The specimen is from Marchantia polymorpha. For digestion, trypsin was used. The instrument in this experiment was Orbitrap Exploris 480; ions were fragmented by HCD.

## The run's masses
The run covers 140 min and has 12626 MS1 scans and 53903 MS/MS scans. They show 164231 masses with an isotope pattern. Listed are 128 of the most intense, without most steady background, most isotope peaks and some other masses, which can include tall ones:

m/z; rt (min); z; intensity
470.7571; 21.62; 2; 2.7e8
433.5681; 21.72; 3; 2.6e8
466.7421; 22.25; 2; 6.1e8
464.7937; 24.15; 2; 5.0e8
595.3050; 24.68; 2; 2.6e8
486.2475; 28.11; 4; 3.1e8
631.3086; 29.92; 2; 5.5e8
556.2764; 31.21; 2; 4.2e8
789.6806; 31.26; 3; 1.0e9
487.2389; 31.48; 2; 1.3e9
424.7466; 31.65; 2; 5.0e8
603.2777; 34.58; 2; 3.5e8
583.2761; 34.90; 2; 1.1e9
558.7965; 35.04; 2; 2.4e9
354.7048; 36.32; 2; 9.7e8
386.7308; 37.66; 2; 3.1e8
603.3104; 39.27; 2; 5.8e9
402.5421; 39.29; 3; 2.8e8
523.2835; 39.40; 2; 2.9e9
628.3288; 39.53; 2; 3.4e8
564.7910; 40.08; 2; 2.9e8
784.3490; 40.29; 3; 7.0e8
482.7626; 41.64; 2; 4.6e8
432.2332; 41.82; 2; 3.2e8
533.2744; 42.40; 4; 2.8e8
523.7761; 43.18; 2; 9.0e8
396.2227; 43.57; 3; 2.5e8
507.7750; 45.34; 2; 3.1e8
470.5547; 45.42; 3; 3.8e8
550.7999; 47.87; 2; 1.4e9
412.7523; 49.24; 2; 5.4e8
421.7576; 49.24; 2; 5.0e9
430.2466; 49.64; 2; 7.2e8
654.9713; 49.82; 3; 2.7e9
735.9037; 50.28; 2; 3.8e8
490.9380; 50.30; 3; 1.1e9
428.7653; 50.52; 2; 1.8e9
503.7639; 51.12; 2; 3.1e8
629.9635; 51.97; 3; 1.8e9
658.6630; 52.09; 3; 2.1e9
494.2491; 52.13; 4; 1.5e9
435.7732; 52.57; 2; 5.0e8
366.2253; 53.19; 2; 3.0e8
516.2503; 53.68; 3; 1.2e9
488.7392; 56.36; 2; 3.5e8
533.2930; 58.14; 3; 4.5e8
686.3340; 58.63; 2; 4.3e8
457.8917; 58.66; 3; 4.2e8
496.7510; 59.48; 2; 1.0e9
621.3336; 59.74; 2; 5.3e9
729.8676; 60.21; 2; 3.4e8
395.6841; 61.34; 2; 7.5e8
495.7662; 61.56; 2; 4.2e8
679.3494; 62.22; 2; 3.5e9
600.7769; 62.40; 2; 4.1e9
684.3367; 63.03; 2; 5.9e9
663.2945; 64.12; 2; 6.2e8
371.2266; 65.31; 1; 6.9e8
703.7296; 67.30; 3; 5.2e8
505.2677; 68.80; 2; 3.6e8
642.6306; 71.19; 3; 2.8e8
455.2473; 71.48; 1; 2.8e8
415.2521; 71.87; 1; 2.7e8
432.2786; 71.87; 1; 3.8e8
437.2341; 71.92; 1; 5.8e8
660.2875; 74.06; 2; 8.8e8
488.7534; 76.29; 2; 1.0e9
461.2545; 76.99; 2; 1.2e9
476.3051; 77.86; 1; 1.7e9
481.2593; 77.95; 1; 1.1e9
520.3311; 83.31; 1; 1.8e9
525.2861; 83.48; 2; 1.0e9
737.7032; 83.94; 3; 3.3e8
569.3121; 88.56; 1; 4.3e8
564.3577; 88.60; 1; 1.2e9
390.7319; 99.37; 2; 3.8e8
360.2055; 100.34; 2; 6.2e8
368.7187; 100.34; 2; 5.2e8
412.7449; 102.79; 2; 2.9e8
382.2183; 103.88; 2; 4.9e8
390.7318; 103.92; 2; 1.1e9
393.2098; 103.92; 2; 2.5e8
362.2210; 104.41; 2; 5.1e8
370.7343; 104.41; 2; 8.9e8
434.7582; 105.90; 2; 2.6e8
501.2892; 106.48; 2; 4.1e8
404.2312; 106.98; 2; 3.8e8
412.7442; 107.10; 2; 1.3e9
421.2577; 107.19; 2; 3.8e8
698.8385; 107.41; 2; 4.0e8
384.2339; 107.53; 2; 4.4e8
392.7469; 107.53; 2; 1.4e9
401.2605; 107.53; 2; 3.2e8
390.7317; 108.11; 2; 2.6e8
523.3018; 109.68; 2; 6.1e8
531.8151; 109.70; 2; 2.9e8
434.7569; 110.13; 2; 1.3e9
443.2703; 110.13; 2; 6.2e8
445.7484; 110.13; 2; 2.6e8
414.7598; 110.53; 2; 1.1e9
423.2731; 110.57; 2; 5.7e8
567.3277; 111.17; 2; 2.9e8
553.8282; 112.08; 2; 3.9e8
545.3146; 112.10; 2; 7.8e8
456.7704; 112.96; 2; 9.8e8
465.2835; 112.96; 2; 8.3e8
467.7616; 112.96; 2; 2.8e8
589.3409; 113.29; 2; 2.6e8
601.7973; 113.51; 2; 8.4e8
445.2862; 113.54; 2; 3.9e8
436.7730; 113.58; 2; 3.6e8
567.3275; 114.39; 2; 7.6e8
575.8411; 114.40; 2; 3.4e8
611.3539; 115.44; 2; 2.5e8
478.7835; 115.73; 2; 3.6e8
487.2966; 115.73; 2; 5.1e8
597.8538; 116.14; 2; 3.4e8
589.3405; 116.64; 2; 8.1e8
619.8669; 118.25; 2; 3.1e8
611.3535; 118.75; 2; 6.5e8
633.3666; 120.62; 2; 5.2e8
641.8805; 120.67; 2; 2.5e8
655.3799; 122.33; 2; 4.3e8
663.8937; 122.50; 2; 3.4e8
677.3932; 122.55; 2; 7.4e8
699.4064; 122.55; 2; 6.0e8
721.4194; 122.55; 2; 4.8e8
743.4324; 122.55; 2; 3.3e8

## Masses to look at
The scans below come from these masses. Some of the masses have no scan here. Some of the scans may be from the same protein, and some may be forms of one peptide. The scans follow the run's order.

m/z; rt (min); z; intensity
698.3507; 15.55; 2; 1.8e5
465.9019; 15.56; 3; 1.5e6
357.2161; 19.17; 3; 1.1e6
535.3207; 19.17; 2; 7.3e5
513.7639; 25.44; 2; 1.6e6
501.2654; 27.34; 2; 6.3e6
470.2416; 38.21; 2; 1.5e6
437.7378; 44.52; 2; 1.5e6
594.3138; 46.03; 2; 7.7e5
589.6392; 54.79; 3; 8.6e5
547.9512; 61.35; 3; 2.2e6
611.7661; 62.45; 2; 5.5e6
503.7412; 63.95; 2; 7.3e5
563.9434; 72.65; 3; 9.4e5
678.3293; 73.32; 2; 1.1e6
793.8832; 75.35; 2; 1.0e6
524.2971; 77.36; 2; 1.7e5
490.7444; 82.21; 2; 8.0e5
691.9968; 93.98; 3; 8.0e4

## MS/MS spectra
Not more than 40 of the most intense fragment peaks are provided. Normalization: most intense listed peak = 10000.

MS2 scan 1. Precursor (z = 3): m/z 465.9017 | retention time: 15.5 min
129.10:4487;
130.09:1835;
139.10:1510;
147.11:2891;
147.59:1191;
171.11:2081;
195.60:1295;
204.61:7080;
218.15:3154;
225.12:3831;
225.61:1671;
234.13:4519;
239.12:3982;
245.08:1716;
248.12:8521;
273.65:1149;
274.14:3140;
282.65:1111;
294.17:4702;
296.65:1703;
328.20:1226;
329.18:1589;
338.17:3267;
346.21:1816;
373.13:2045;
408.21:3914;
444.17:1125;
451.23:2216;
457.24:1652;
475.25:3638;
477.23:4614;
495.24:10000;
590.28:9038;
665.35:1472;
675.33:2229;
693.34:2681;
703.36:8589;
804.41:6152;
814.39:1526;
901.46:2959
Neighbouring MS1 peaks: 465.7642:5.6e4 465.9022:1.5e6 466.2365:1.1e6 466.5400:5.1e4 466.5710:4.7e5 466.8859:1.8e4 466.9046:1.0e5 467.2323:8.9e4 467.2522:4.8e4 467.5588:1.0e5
Possible peptides: {"RHNSPTLDEQAK": "99%"}
Protein: Glycine cleavage system P protein (AXG93_1062s1130, A0A176W5Y8)
Peak labels: 129.10 [y_1-18], 130.09 [y_1-17], 147.11 [y_1], 147.59 [b_2^2], 195.60 [b_3-18^2], 204.61 [b_3^2], 218.15 [y_2], 239.12 [b_4-18^2], 245.08 [DE internal], 248.12 [b_4^2], 294.17 [b_2], 296.65 [b_5^2], 328.20 [y_3-18], 329.18 [y_3-17], 338.17 [b_6-18^2], 346.21 [y_3], 373.13 [DEQ internal], 408.21 [b_3], 444.17 [DEQA internal], 451.23 [y_8^2], 457.24 [y_4-18], 475.25 [y_4], 477.23 [b_4-18], 495.24 [b_4], 590.28 [y_5], 665.35 [a_6], 675.33 [b_6-18], 693.34 [b_6], 703.36 [y_6], 804.41 [y_7], 901.46 [y_8]

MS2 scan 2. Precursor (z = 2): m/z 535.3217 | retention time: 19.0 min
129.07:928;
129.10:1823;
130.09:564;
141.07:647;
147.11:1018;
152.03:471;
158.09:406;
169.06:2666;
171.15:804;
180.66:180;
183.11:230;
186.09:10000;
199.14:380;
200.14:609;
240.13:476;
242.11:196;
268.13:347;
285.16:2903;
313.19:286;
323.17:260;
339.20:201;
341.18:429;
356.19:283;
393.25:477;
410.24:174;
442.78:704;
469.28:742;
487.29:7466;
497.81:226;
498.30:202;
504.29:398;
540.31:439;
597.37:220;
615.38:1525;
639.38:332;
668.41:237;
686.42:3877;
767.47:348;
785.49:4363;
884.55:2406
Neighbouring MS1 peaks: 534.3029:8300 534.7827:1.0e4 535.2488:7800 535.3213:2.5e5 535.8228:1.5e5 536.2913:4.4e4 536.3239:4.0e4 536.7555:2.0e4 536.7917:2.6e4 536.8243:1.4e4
Possible peptides: {"GQVVAKPGSVK": "99%"}
Protein: Elongation factor Tu (Mp_1g14750, A0AAF6AQ83)
Peak labels: 129.10 [y_1-18], 130.09 [y_1-17], 147.11 [y_1], 158.09 [a_2], 169.06 [b_2-17], 171.15 [VV-28 internal], 186.09 [b_2], 199.14 [VV internal], 200.14 [AK internal], 242.11 [PGS internal], 268.13 [b_3-17], 285.16 [b_3], 341.18 [PGSV internal], 393.25 [y_8^2], 442.78 [y_9^2], 469.28 [y_5-18], 487.29 [y_5], 497.81 [y_10-18^2], 498.30 [y_10-17^2], 597.37 [y_6-18], 615.38 [y_6], 668.41 [y_7-18], 686.42 [y_7], 767.47 [y_8-18], 785.49 [y_8], 884.55 [y_9]

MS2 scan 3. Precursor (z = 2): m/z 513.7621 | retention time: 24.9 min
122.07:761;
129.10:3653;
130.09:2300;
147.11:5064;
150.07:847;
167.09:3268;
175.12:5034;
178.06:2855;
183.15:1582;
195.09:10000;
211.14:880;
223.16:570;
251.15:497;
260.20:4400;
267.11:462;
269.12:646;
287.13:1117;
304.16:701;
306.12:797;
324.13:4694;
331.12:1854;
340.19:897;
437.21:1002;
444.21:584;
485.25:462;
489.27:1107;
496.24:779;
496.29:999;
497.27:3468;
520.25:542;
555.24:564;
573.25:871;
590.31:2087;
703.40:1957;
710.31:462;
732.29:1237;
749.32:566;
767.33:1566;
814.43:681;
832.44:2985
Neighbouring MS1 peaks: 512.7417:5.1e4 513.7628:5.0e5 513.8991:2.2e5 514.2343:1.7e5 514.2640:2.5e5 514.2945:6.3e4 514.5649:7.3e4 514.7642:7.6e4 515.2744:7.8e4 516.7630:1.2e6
Possible peptides: {"GHELTGGDIK": "99%"}
Protein: isoleucine--tRNA ligase (AXG93_1660s1380, A0A176VR60)
Peak labels: 129.10 [y_1-18], 130.09 [y_1-17], 147.11 [y_1], 167.09 [a_2], 195.09 [b_2], 260.20 [y_2], 267.11 [HE internal], 306.12 [b_3-18], 324.13 [b_3], 331.12 [TGGD internal], 437.21 [b_4], 485.25 [y_9^2], 489.27 [y_5], 520.25 [b_5-18], 590.31 [y_6], 703.40 [y_7], 749.32 [b_8-18], 767.33 [b_8], 814.43 [y_8-18], 832.44 [y_8]

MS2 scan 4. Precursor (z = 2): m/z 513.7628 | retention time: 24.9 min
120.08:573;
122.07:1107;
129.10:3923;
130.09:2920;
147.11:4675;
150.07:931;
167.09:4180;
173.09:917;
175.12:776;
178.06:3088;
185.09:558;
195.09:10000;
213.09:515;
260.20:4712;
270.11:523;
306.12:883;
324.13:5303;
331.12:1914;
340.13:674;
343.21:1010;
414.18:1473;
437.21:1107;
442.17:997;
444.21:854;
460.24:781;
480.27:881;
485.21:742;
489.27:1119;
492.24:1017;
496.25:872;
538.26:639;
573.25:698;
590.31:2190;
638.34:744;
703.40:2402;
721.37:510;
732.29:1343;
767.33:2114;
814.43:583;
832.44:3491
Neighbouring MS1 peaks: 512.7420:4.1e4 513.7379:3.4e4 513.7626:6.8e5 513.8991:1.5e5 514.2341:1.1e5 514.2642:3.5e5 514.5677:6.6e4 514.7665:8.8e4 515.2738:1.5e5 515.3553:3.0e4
The same precursor as scan 3 and at about the same time. The peaks in common include that scan's b_4, b_8, y_1, y_2, y_5, y_6, y_7 and y_8.
Possible peptides: {"GHELTGGDIK": "99%"}
Protein: isoleucine--tRNA ligase (AXG93_1660s1380, A0A176VR60)
Peak labels: 129.10 [y_1-18], 130.09 [y_1-17], 147.11 [y_1], 167.09 [a_2], 195.09 [b_2], 260.20 [y_2], 306.12 [b_3-18], 324.13 [b_3], 331.12 [TGGD internal], 437.21 [b_4], 489.27 [y_5], 538.26 [b_5], 590.31 [y_6], 703.40 [y_7], 767.33 [b_8], 814.43 [y_8-18], 832.44 [y_8]

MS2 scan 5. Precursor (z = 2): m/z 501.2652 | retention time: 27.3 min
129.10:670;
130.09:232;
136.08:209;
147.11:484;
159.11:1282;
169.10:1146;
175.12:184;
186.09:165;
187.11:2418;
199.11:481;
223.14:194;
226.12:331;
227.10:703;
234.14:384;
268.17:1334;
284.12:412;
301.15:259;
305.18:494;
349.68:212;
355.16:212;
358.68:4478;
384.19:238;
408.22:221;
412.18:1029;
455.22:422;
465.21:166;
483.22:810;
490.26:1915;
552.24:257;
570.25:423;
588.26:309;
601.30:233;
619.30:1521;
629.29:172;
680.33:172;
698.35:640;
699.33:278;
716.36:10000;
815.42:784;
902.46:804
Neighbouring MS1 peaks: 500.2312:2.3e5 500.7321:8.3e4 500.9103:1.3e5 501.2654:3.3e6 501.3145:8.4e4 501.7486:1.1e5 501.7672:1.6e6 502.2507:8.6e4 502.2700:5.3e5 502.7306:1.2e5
Possible peptides: {"VSVPEGQASK": "99%"}
Protein: Glycine cleavage system P protein (AXG93_1062s1130, A0A176W5Y8)
Peak labels: 129.10 [y_1-18], 130.09 [y_1-17], 147.11 [y_1], 159.11 [a_2], 169.10 [b_2-18], 186.09 [GQ internal], 187.11 [b_2], 199.11 [PE-28 internal], 227.10 [PE internal], 234.14 [y_2], 268.17 [b_3-18], 284.12 [PEG internal], 301.15 [y_6-18^2], 305.18 [y_3], 349.68 [y_7-18^2], 358.68 [y_7^2], 408.22 [y_8^2], 412.18 [PEGQ internal], 483.22 [PEGQA internal], 490.26 [y_5], 570.25 [PEGQAS internal], 601.30 [y_6-18], 619.30 [y_6], 698.35 [y_7-18], 699.33 [y_7-17], 716.36 [y_7], 815.42 [y_8], 902.46 [y_9]

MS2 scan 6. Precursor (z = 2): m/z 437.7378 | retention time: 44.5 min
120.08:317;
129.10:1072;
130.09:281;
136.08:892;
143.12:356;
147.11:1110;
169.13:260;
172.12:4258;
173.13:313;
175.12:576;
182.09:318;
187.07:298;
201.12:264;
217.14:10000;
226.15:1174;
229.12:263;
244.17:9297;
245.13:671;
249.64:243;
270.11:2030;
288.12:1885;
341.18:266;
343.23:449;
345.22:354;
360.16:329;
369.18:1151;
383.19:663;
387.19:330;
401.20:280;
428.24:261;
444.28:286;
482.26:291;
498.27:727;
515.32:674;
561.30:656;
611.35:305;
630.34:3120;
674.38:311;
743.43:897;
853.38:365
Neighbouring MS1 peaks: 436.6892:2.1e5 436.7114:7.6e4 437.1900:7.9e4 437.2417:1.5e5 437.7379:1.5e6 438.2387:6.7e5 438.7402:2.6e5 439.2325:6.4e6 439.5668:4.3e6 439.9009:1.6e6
Possible peptides: {"MIDATVPK": "99%"}
Protein: Glycine cleavage system P protein (AXG93_1062s1130, A0A176W5Y8)
Peak labels: 129.10 [y_1-18], 130.09 [y_1-17], 147.11 [y_1], 173.13 [TV-28 internal], 187.07 [DA internal], 201.12 [TV internal], 217.14 [a_2], 226.15 [y_2-18], 229.12 [ID internal], 244.17 [y_2], 245.13 [b_2], 270.11 [DAT-18 internal], 288.12 [DAT internal], 343.23 [y_3], 360.16 [b_3], 387.19 [DATV internal], 401.20 [IDAT internal], 444.28 [y_4], 515.32 [y_5], 630.34 [y_6], 743.43 [y_7]

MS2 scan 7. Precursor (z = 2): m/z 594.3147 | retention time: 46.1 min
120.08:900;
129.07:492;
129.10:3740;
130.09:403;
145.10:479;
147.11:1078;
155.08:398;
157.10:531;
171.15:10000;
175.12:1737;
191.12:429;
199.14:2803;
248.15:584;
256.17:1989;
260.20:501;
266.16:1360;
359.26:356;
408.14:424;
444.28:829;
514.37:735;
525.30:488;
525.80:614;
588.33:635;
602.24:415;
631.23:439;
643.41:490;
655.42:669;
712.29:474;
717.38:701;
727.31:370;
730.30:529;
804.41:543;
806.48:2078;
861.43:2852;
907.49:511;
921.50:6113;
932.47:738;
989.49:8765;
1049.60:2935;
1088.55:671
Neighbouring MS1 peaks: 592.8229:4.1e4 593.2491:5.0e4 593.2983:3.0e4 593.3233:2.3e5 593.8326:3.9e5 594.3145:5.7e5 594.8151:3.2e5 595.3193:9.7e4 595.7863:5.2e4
Possible peptides: {"VVGAGSENDVLK": "99%"}
Protein: isoleucine--tRNA ligase (AXG93_1660s1380, A0A176VR60)
Peak labels: 129.07 [GA internal], 129.10 [y_1-18], 130.09 [y_1-17], 147.11 [y_1], 157.10 [VG internal], 171.15 [a_2], 199.14 [b_2], 256.17 [b_3], 260.20 [y_2], 359.26 [y_3], 588.33 [y_5], 717.38 [y_6], 804.41 [y_7], 861.43 [y_8], 932.47 [y_9], 989.49 [y_10], 1088.55 [y_11]
Probable second peptide in the scan: HKDYEIIIR (2+, m/z 593.83): 175.12 [y_1], 266.16 [b_2], 514.37 [y_4], 643.41 [y_5], 806.48 [y_6], 921.50 [y_7], 1049.60 [y_8]

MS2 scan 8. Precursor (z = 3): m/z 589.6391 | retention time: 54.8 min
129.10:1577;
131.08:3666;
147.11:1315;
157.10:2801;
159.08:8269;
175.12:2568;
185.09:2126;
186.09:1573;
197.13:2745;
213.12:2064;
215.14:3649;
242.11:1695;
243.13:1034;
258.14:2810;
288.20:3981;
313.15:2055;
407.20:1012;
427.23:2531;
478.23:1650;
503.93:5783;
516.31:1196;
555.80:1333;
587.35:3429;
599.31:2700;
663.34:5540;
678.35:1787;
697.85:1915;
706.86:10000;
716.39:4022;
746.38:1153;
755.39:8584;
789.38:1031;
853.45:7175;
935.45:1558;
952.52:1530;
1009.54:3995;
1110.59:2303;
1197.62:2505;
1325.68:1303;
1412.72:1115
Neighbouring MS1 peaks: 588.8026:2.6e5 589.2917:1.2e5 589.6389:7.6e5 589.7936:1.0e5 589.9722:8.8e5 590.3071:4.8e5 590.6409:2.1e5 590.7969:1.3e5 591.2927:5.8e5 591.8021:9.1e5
Possible peptides: {"SAVPSGASTGVHEAVELR": "99%"}
Protein: phosphopyruvate hydratase (Mp_7g03450, A0AAF6BVR8)
Peak labels: 129.10 [GV-28 internal], 131.08 [a_2], 157.10 [GV internal], 159.08 [b_2], 175.12 [y_1], 185.09 [PS internal], 197.13 [VP internal], 215.14 [EL-28 internal], 242.11 [PSG internal], 243.13 [EL internal], 258.14 [b_3], 288.20 [y_2], 313.15 [PSGA internal], 427.23 [y_7^2], 503.93 [y_15^3], 516.31 [y_4], 555.80 [y_10^2], 587.35 [y_5], 599.31 [y_11^2], 663.34 [y_13^2], 697.85 [y_14-18^2], 706.86 [y_14^2], 716.39 [y_6], 746.38 [y_15-18^2], 755.39 [y_15^2], 853.45 [y_7], 952.52 [y_8], 1009.54 [y_9], 1110.59 [y_10], 1197.62 [y_11], 1325.68 [y_13], 1412.72 [y_14]

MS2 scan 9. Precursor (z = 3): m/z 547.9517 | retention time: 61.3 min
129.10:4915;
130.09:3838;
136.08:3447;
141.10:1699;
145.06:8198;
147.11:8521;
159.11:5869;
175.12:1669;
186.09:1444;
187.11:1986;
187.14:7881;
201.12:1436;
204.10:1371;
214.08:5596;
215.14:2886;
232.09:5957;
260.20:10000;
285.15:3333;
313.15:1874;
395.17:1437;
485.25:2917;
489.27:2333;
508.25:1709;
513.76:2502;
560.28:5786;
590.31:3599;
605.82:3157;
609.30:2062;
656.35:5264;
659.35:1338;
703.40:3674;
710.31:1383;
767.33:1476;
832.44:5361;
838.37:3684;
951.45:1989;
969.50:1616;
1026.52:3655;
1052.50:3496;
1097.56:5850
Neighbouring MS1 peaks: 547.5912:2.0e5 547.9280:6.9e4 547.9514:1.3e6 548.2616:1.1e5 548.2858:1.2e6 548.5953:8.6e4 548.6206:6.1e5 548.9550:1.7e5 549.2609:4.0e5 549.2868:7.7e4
Relative to scan 4, the neutral mass is about 615.32 Da heavier. Recurring here: that scan's y_1, y_2, y_5, y_6, y_7 and y_8.
Possible peptides: {"SGSVTIAGHELTGGDIK": "99%"}
Protein: isoleucine--tRNA ligase (AXG93_1660s1380, A0A176VR60)
Peak labels: 129.10 [y_1-18], 130.09 [y_1-17], 145.06 [b_2], 147.11 [y_1], 159.11 [SV-28 internal], 187.11 [SV internal], 187.14 [TI-28 internal], 201.12 [VT internal], 204.10 [a_3], 214.08 [b_3-18], 215.14 [TI internal], 232.09 [b_3], 260.20 [y_2], 313.15 [b_4-18], 395.17 [AGHE internal], 485.25 [y_9^2], 489.27 [y_5], 513.76 [y_10^2], 590.31 [y_6], 605.82 [y_12^2], 656.35 [y_13^2], 703.40 [y_7], 832.44 [y_8], 969.50 [y_9], 1026.52 [y_10], 1097.56 [y_11]

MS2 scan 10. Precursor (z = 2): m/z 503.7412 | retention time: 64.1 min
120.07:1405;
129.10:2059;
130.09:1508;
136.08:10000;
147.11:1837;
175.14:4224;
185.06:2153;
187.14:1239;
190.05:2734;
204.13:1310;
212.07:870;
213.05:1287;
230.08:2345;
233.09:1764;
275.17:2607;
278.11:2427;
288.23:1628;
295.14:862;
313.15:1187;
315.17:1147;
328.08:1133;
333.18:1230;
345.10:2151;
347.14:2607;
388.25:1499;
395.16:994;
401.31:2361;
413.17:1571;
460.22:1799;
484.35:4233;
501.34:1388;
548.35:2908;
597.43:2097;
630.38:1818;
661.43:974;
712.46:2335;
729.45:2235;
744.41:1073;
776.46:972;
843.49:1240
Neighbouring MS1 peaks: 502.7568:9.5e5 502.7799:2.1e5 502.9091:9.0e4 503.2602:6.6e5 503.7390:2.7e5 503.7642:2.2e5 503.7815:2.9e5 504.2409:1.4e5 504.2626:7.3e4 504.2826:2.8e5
Possible peptides: {"[Acetyl]-M[Oxidation]EEIIEGK": "90%"}
Protein: isoleucine--tRNA ligase (AXG93_1660s1380, A0A176VR60)
Peak labels: 129.10 [y_1-18], 130.09 [y_1-17], 147.11 [y_1], 190.05 [b_1], 204.13 [y_2], 315.17 [y_3-18], 333.18 [y_3]
Probable second peptide in the scan: YNVELIGAK (2+, m/z 503.78): 275.17 [y_3], 278.11 [b_2], 388.25 [y_4], 501.34 [y_5], 630.38 [y_6], 729.45 [y_7], 843.49 [y_8]

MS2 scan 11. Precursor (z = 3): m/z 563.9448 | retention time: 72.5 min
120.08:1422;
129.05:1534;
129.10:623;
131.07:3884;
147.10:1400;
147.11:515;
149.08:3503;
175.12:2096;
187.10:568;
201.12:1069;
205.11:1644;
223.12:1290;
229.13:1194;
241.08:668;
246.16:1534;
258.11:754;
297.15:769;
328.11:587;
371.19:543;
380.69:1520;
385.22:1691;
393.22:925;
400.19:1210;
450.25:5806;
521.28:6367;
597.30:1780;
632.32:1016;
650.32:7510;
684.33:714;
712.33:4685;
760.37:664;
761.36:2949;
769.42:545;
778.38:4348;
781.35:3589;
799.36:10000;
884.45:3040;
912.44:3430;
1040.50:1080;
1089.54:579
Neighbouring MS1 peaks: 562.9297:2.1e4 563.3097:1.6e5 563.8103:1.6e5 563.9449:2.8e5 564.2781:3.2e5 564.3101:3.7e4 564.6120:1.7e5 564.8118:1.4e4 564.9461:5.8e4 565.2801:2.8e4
Possible peptides: {"DLRPDDSLQEAGFAR": "99%"}
Protein: isoleucine--tRNA ligase (AXG93_1660s1380, A0A176VR60)
Peak labels: 120.08 [immonium F], 175.12 [y_1], 201.12 [a_2], 229.13 [y_2-17], 246.16 [y_2], 258.11 [QE internal], 328.11 [PDD internal], 371.19 [LQE internal], 380.69 [y_7-18^2], 385.22 [b_3], 393.22 [y_3], 400.19 [b_7^2], 450.25 [y_4], 521.28 [y_5], 597.30 [b_5], 632.32 [y_6-18], 650.32 [y_6], 684.33 [a_6], 712.33 [b_6], 760.37 [y_7-18], 761.36 [y_7-17], 778.38 [y_7], 781.35 [b_7-18], 799.36 [b_7], 884.45 [a_8], 912.44 [b_8], 1040.50 [b_9]

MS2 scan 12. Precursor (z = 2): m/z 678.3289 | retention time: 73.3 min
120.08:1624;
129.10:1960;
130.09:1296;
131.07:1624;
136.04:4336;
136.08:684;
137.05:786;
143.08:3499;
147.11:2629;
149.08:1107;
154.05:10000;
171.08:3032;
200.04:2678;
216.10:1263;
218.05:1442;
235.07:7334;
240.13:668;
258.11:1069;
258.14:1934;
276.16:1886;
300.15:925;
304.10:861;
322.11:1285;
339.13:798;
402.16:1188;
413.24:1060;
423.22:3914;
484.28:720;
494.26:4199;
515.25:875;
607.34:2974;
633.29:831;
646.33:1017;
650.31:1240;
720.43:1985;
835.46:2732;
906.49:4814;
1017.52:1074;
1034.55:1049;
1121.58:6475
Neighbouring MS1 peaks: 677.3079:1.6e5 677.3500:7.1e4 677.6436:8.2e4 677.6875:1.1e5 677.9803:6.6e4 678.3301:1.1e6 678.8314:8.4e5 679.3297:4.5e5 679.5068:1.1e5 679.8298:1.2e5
Possible peptides: {"SM[Oxidation]SQADILAFEK": "99%"}
Protein: isoleucine--tRNA ligase (AXG93_1660s1380, A0A176VR60)
Peak labels: 120.08 [immonium F], 129.10 [y_1-18], 130.09 [y_1-17], 147.11 [y_1], 171.08 [b_2-64], 216.10 [SQ internal], 235.07 [b_2], 258.11 [b_3-64], 258.14 [y_2-18], 276.16 [y_2], 300.15 [ADI internal], 304.10 [b_3-18], 322.11 [b_3], 402.16 [SQAD internal], 413.24 [ADIL internal], 423.22 [y_3], 494.26 [y_4], 607.34 [y_5], 646.33 [precursor-64^2], 720.43 [y_6], 835.46 [y_7], 906.49 [y_8], 1017.52 [y_9-17], 1034.55 [y_9], 1121.58 [y_10]

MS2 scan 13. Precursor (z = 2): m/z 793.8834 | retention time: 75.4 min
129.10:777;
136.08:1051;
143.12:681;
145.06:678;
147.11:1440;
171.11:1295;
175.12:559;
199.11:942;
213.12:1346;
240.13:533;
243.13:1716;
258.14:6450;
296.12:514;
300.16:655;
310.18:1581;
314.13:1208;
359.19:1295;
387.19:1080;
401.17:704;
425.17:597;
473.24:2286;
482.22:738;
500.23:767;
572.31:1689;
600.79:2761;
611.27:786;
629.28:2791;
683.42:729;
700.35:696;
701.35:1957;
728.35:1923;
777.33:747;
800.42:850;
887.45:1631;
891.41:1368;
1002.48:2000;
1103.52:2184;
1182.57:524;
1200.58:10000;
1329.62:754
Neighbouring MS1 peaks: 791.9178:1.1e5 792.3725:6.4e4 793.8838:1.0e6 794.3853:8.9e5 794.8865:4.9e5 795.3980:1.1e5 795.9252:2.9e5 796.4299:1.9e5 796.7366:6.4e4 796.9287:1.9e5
Possible peptides: {"SGLEPTDSVEVYYK": "99%"}
Protein: isoleucine--tRNA ligase (AXG93_1660s1380, A0A176VR60)
Peak labels: 129.10 [y_1-18], 136.08 [immonium Y], 143.12 [GL-28 internal], 145.06 [b_2], 147.11 [y_1], 171.11 [GL internal], 199.11 [PT internal], 240.13 [b_3-18], 243.13 [LE internal], 258.14 [b_3], 296.12 [PTD-18 internal], 300.16 [GLE internal], 310.18 [y_2], 314.13 [PTD internal], 359.19 [a_4], 387.19 [b_4], 401.17 [PTDS internal], 473.24 [y_3], 500.23 [PTDSV internal], 572.31 [y_4], 600.79 [y_10^2], 629.28 [PTDSVE internal], 701.35 [y_5], 800.42 [y_6], 887.45 [y_7], 1002.48 [y_8], 1103.52 [y_9], 1182.57 [y_10-18], 1200.58 [y_10], 1329.62 [y_11]

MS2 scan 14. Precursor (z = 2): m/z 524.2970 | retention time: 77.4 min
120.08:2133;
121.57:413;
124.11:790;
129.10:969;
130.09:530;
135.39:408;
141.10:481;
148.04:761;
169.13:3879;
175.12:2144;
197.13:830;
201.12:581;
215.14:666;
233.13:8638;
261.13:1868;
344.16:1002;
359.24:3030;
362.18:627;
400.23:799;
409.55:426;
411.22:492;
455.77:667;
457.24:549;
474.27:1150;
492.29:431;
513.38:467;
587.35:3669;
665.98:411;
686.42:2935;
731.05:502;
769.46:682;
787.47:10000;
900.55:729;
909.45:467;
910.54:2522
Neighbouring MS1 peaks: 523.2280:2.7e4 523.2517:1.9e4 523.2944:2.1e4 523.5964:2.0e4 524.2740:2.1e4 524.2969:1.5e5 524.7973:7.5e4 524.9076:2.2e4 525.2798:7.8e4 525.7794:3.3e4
Possible peptides: {"M[Oxidation]ITVIDLAR": "99%"}
Protein: isoleucine--tRNA ligase (AXG93_1660s1380, A0A176VR60)
Peak labels: 175.12 [y_1], 197.13 [b_2-64], 201.12 [TV internal], 215.14 [IT internal], 233.13 [a_2], 261.13 [b_2], 344.16 [b_3-18], 359.24 [y_3], 362.18 [b_3], 457.24 [y_4-17], 474.27 [y_4], 492.29 [precursor-64^2], 587.35 [y_5], 686.42 [y_6], 769.46 [y_7-18], 787.47 [y_7], 900.55 [y_8]

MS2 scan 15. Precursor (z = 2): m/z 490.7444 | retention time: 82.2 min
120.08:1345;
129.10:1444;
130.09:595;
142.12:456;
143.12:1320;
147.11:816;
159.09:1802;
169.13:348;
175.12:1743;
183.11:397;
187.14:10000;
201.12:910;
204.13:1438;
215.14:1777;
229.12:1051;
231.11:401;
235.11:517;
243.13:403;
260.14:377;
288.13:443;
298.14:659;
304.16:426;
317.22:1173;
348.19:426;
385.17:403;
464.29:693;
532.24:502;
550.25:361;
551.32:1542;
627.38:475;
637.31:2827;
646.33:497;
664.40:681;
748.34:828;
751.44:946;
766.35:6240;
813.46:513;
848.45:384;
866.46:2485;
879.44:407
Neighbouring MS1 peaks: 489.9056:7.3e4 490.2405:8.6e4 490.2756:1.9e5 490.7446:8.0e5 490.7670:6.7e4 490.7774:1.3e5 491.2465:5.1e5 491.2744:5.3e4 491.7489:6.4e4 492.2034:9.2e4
Possible peptides: {"TLEFWER": "85%"}
Protein: isoleucine--tRNA ligase (AXG93_1660s1380, A0A176VR60)
Peak labels: 120.08 [immonium F], 159.09 [immonium W], 175.12 [y_1], 187.14 [a_2], 215.14 [b_2], 243.13 [LE internal], 304.16 [y_2], 637.31 [y_4], 748.34 [y_5-18], 766.35 [y_5], 879.44 [y_6]

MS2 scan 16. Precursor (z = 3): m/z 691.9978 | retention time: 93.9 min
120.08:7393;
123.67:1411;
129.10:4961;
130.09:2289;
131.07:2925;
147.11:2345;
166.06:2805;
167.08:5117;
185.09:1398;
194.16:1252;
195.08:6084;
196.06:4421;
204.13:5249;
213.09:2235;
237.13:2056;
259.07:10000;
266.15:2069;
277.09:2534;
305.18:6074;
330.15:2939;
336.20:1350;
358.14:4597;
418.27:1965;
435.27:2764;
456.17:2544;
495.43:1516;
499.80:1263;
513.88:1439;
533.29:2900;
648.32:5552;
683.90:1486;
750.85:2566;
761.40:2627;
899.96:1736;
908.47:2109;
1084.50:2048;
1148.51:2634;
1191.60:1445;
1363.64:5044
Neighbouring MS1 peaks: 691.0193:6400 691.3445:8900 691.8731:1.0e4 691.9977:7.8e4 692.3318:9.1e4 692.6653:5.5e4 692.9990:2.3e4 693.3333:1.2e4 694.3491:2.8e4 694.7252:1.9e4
Possible peptides: {"EM[Oxidation]VVVHPDQDFLDDITGK": "99%"}
Protein: isoleucine--tRNA ligase (AXG93_1660s1380, A0A176VR60)
Peak labels: 120.08 [immonium F], 129.10 [y_1-18], 130.09 [y_1-17], 147.11 [y_1], 204.13 [y_2], 213.09 [b_2-64], 237.13 [VH internal], 259.07 [b_2-18], 277.09 [b_2], 305.18 [y_3], 336.20 [VVH internal], 358.14 [b_3-18], 418.27 [y_4], 435.27 [VVVH internal], 456.17 [PDQD internal], 533.29 [y_5], 648.32 [y_6], 750.85 [y_13^2], 761.40 [y_7], 908.47 [y_8], 1148.51 [b_10-18], 1363.64 [y_12]

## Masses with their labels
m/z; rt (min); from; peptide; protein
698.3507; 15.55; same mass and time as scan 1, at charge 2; RHNSPTLDEQAK; Glycine cleavage system P protein (A0A176W5Y8)
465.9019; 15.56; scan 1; RHNSPTLDEQAK; Glycine cleavage system P protein (A0A176W5Y8)
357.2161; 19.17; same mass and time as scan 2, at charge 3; GQVVAKPGSVK; Elongation factor Tu (A0AAF6AQ83)
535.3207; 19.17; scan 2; GQVVAKPGSVK; Elongation factor Tu (A0AAF6AQ83)
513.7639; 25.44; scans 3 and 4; GHELTGGDIK; isoleucine--tRNA ligase (A0A176VR60)
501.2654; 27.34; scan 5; VSVPEGQASK; Glycine cleavage system P protein (A0A176W5Y8)
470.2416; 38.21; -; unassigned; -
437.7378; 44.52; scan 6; MIDATVPK; Glycine cleavage system P protein (A0A176W5Y8)
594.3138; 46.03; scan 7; VVGAGSENDVLK; isoleucine--tRNA ligase (A0A176VR60)
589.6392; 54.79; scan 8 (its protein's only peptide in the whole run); SAVPSGASTGVHEAVELR; phosphopyruvate hydratase (A0AAF6BVR8) (rests on one peptide)
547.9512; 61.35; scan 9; SGSVTIAGHELTGGDIK; isoleucine--tRNA ligase (A0A176VR60)
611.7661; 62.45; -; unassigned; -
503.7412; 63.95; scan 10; [Acetyl]-M[Oxidation]EEIIEGK; isoleucine--tRNA ligase (A0A176VR60)
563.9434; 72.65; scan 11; DLRPDDSLQEAGFAR; isoleucine--tRNA ligase (A0A176VR60)
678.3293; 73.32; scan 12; SM[Oxidation]SQADILAFEK; isoleucine--tRNA ligase (A0A176VR60)
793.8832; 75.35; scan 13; SGLEPTDSVEVYYK; isoleucine--tRNA ligase (A0A176VR60)
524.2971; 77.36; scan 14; M[Oxidation]ITVIDLAR; isoleucine--tRNA ligase (A0A176VR60)
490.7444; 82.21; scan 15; TLEFWER; isoleucine--tRNA ligase (A0A176VR60)
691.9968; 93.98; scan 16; EM[Oxidation]VVVHPDQDFLDDITGK; isoleucine--tRNA ligase (A0A176VR60)

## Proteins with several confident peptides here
- Scans 1, 5 and 6: 3 peptides of Glycine cleavage system P protein (AXG93_1062s1130, A0A176W5Y8). These scans cover residues 86-97, 110-117 and 465-474 of its 1043 residues.
- Scans 3, 4, 7, 9, 10, 11, 12, 13, 14, 15 and 16: 10 peptides of isoleucine--tRNA ligase (AXG93_1660s1380, A0A176VR60). These scans cover residues 85-92, 103-109, 905-913, 929-946, 998-1026, 1055-1069 and 1082-1107 of its 1230 residues.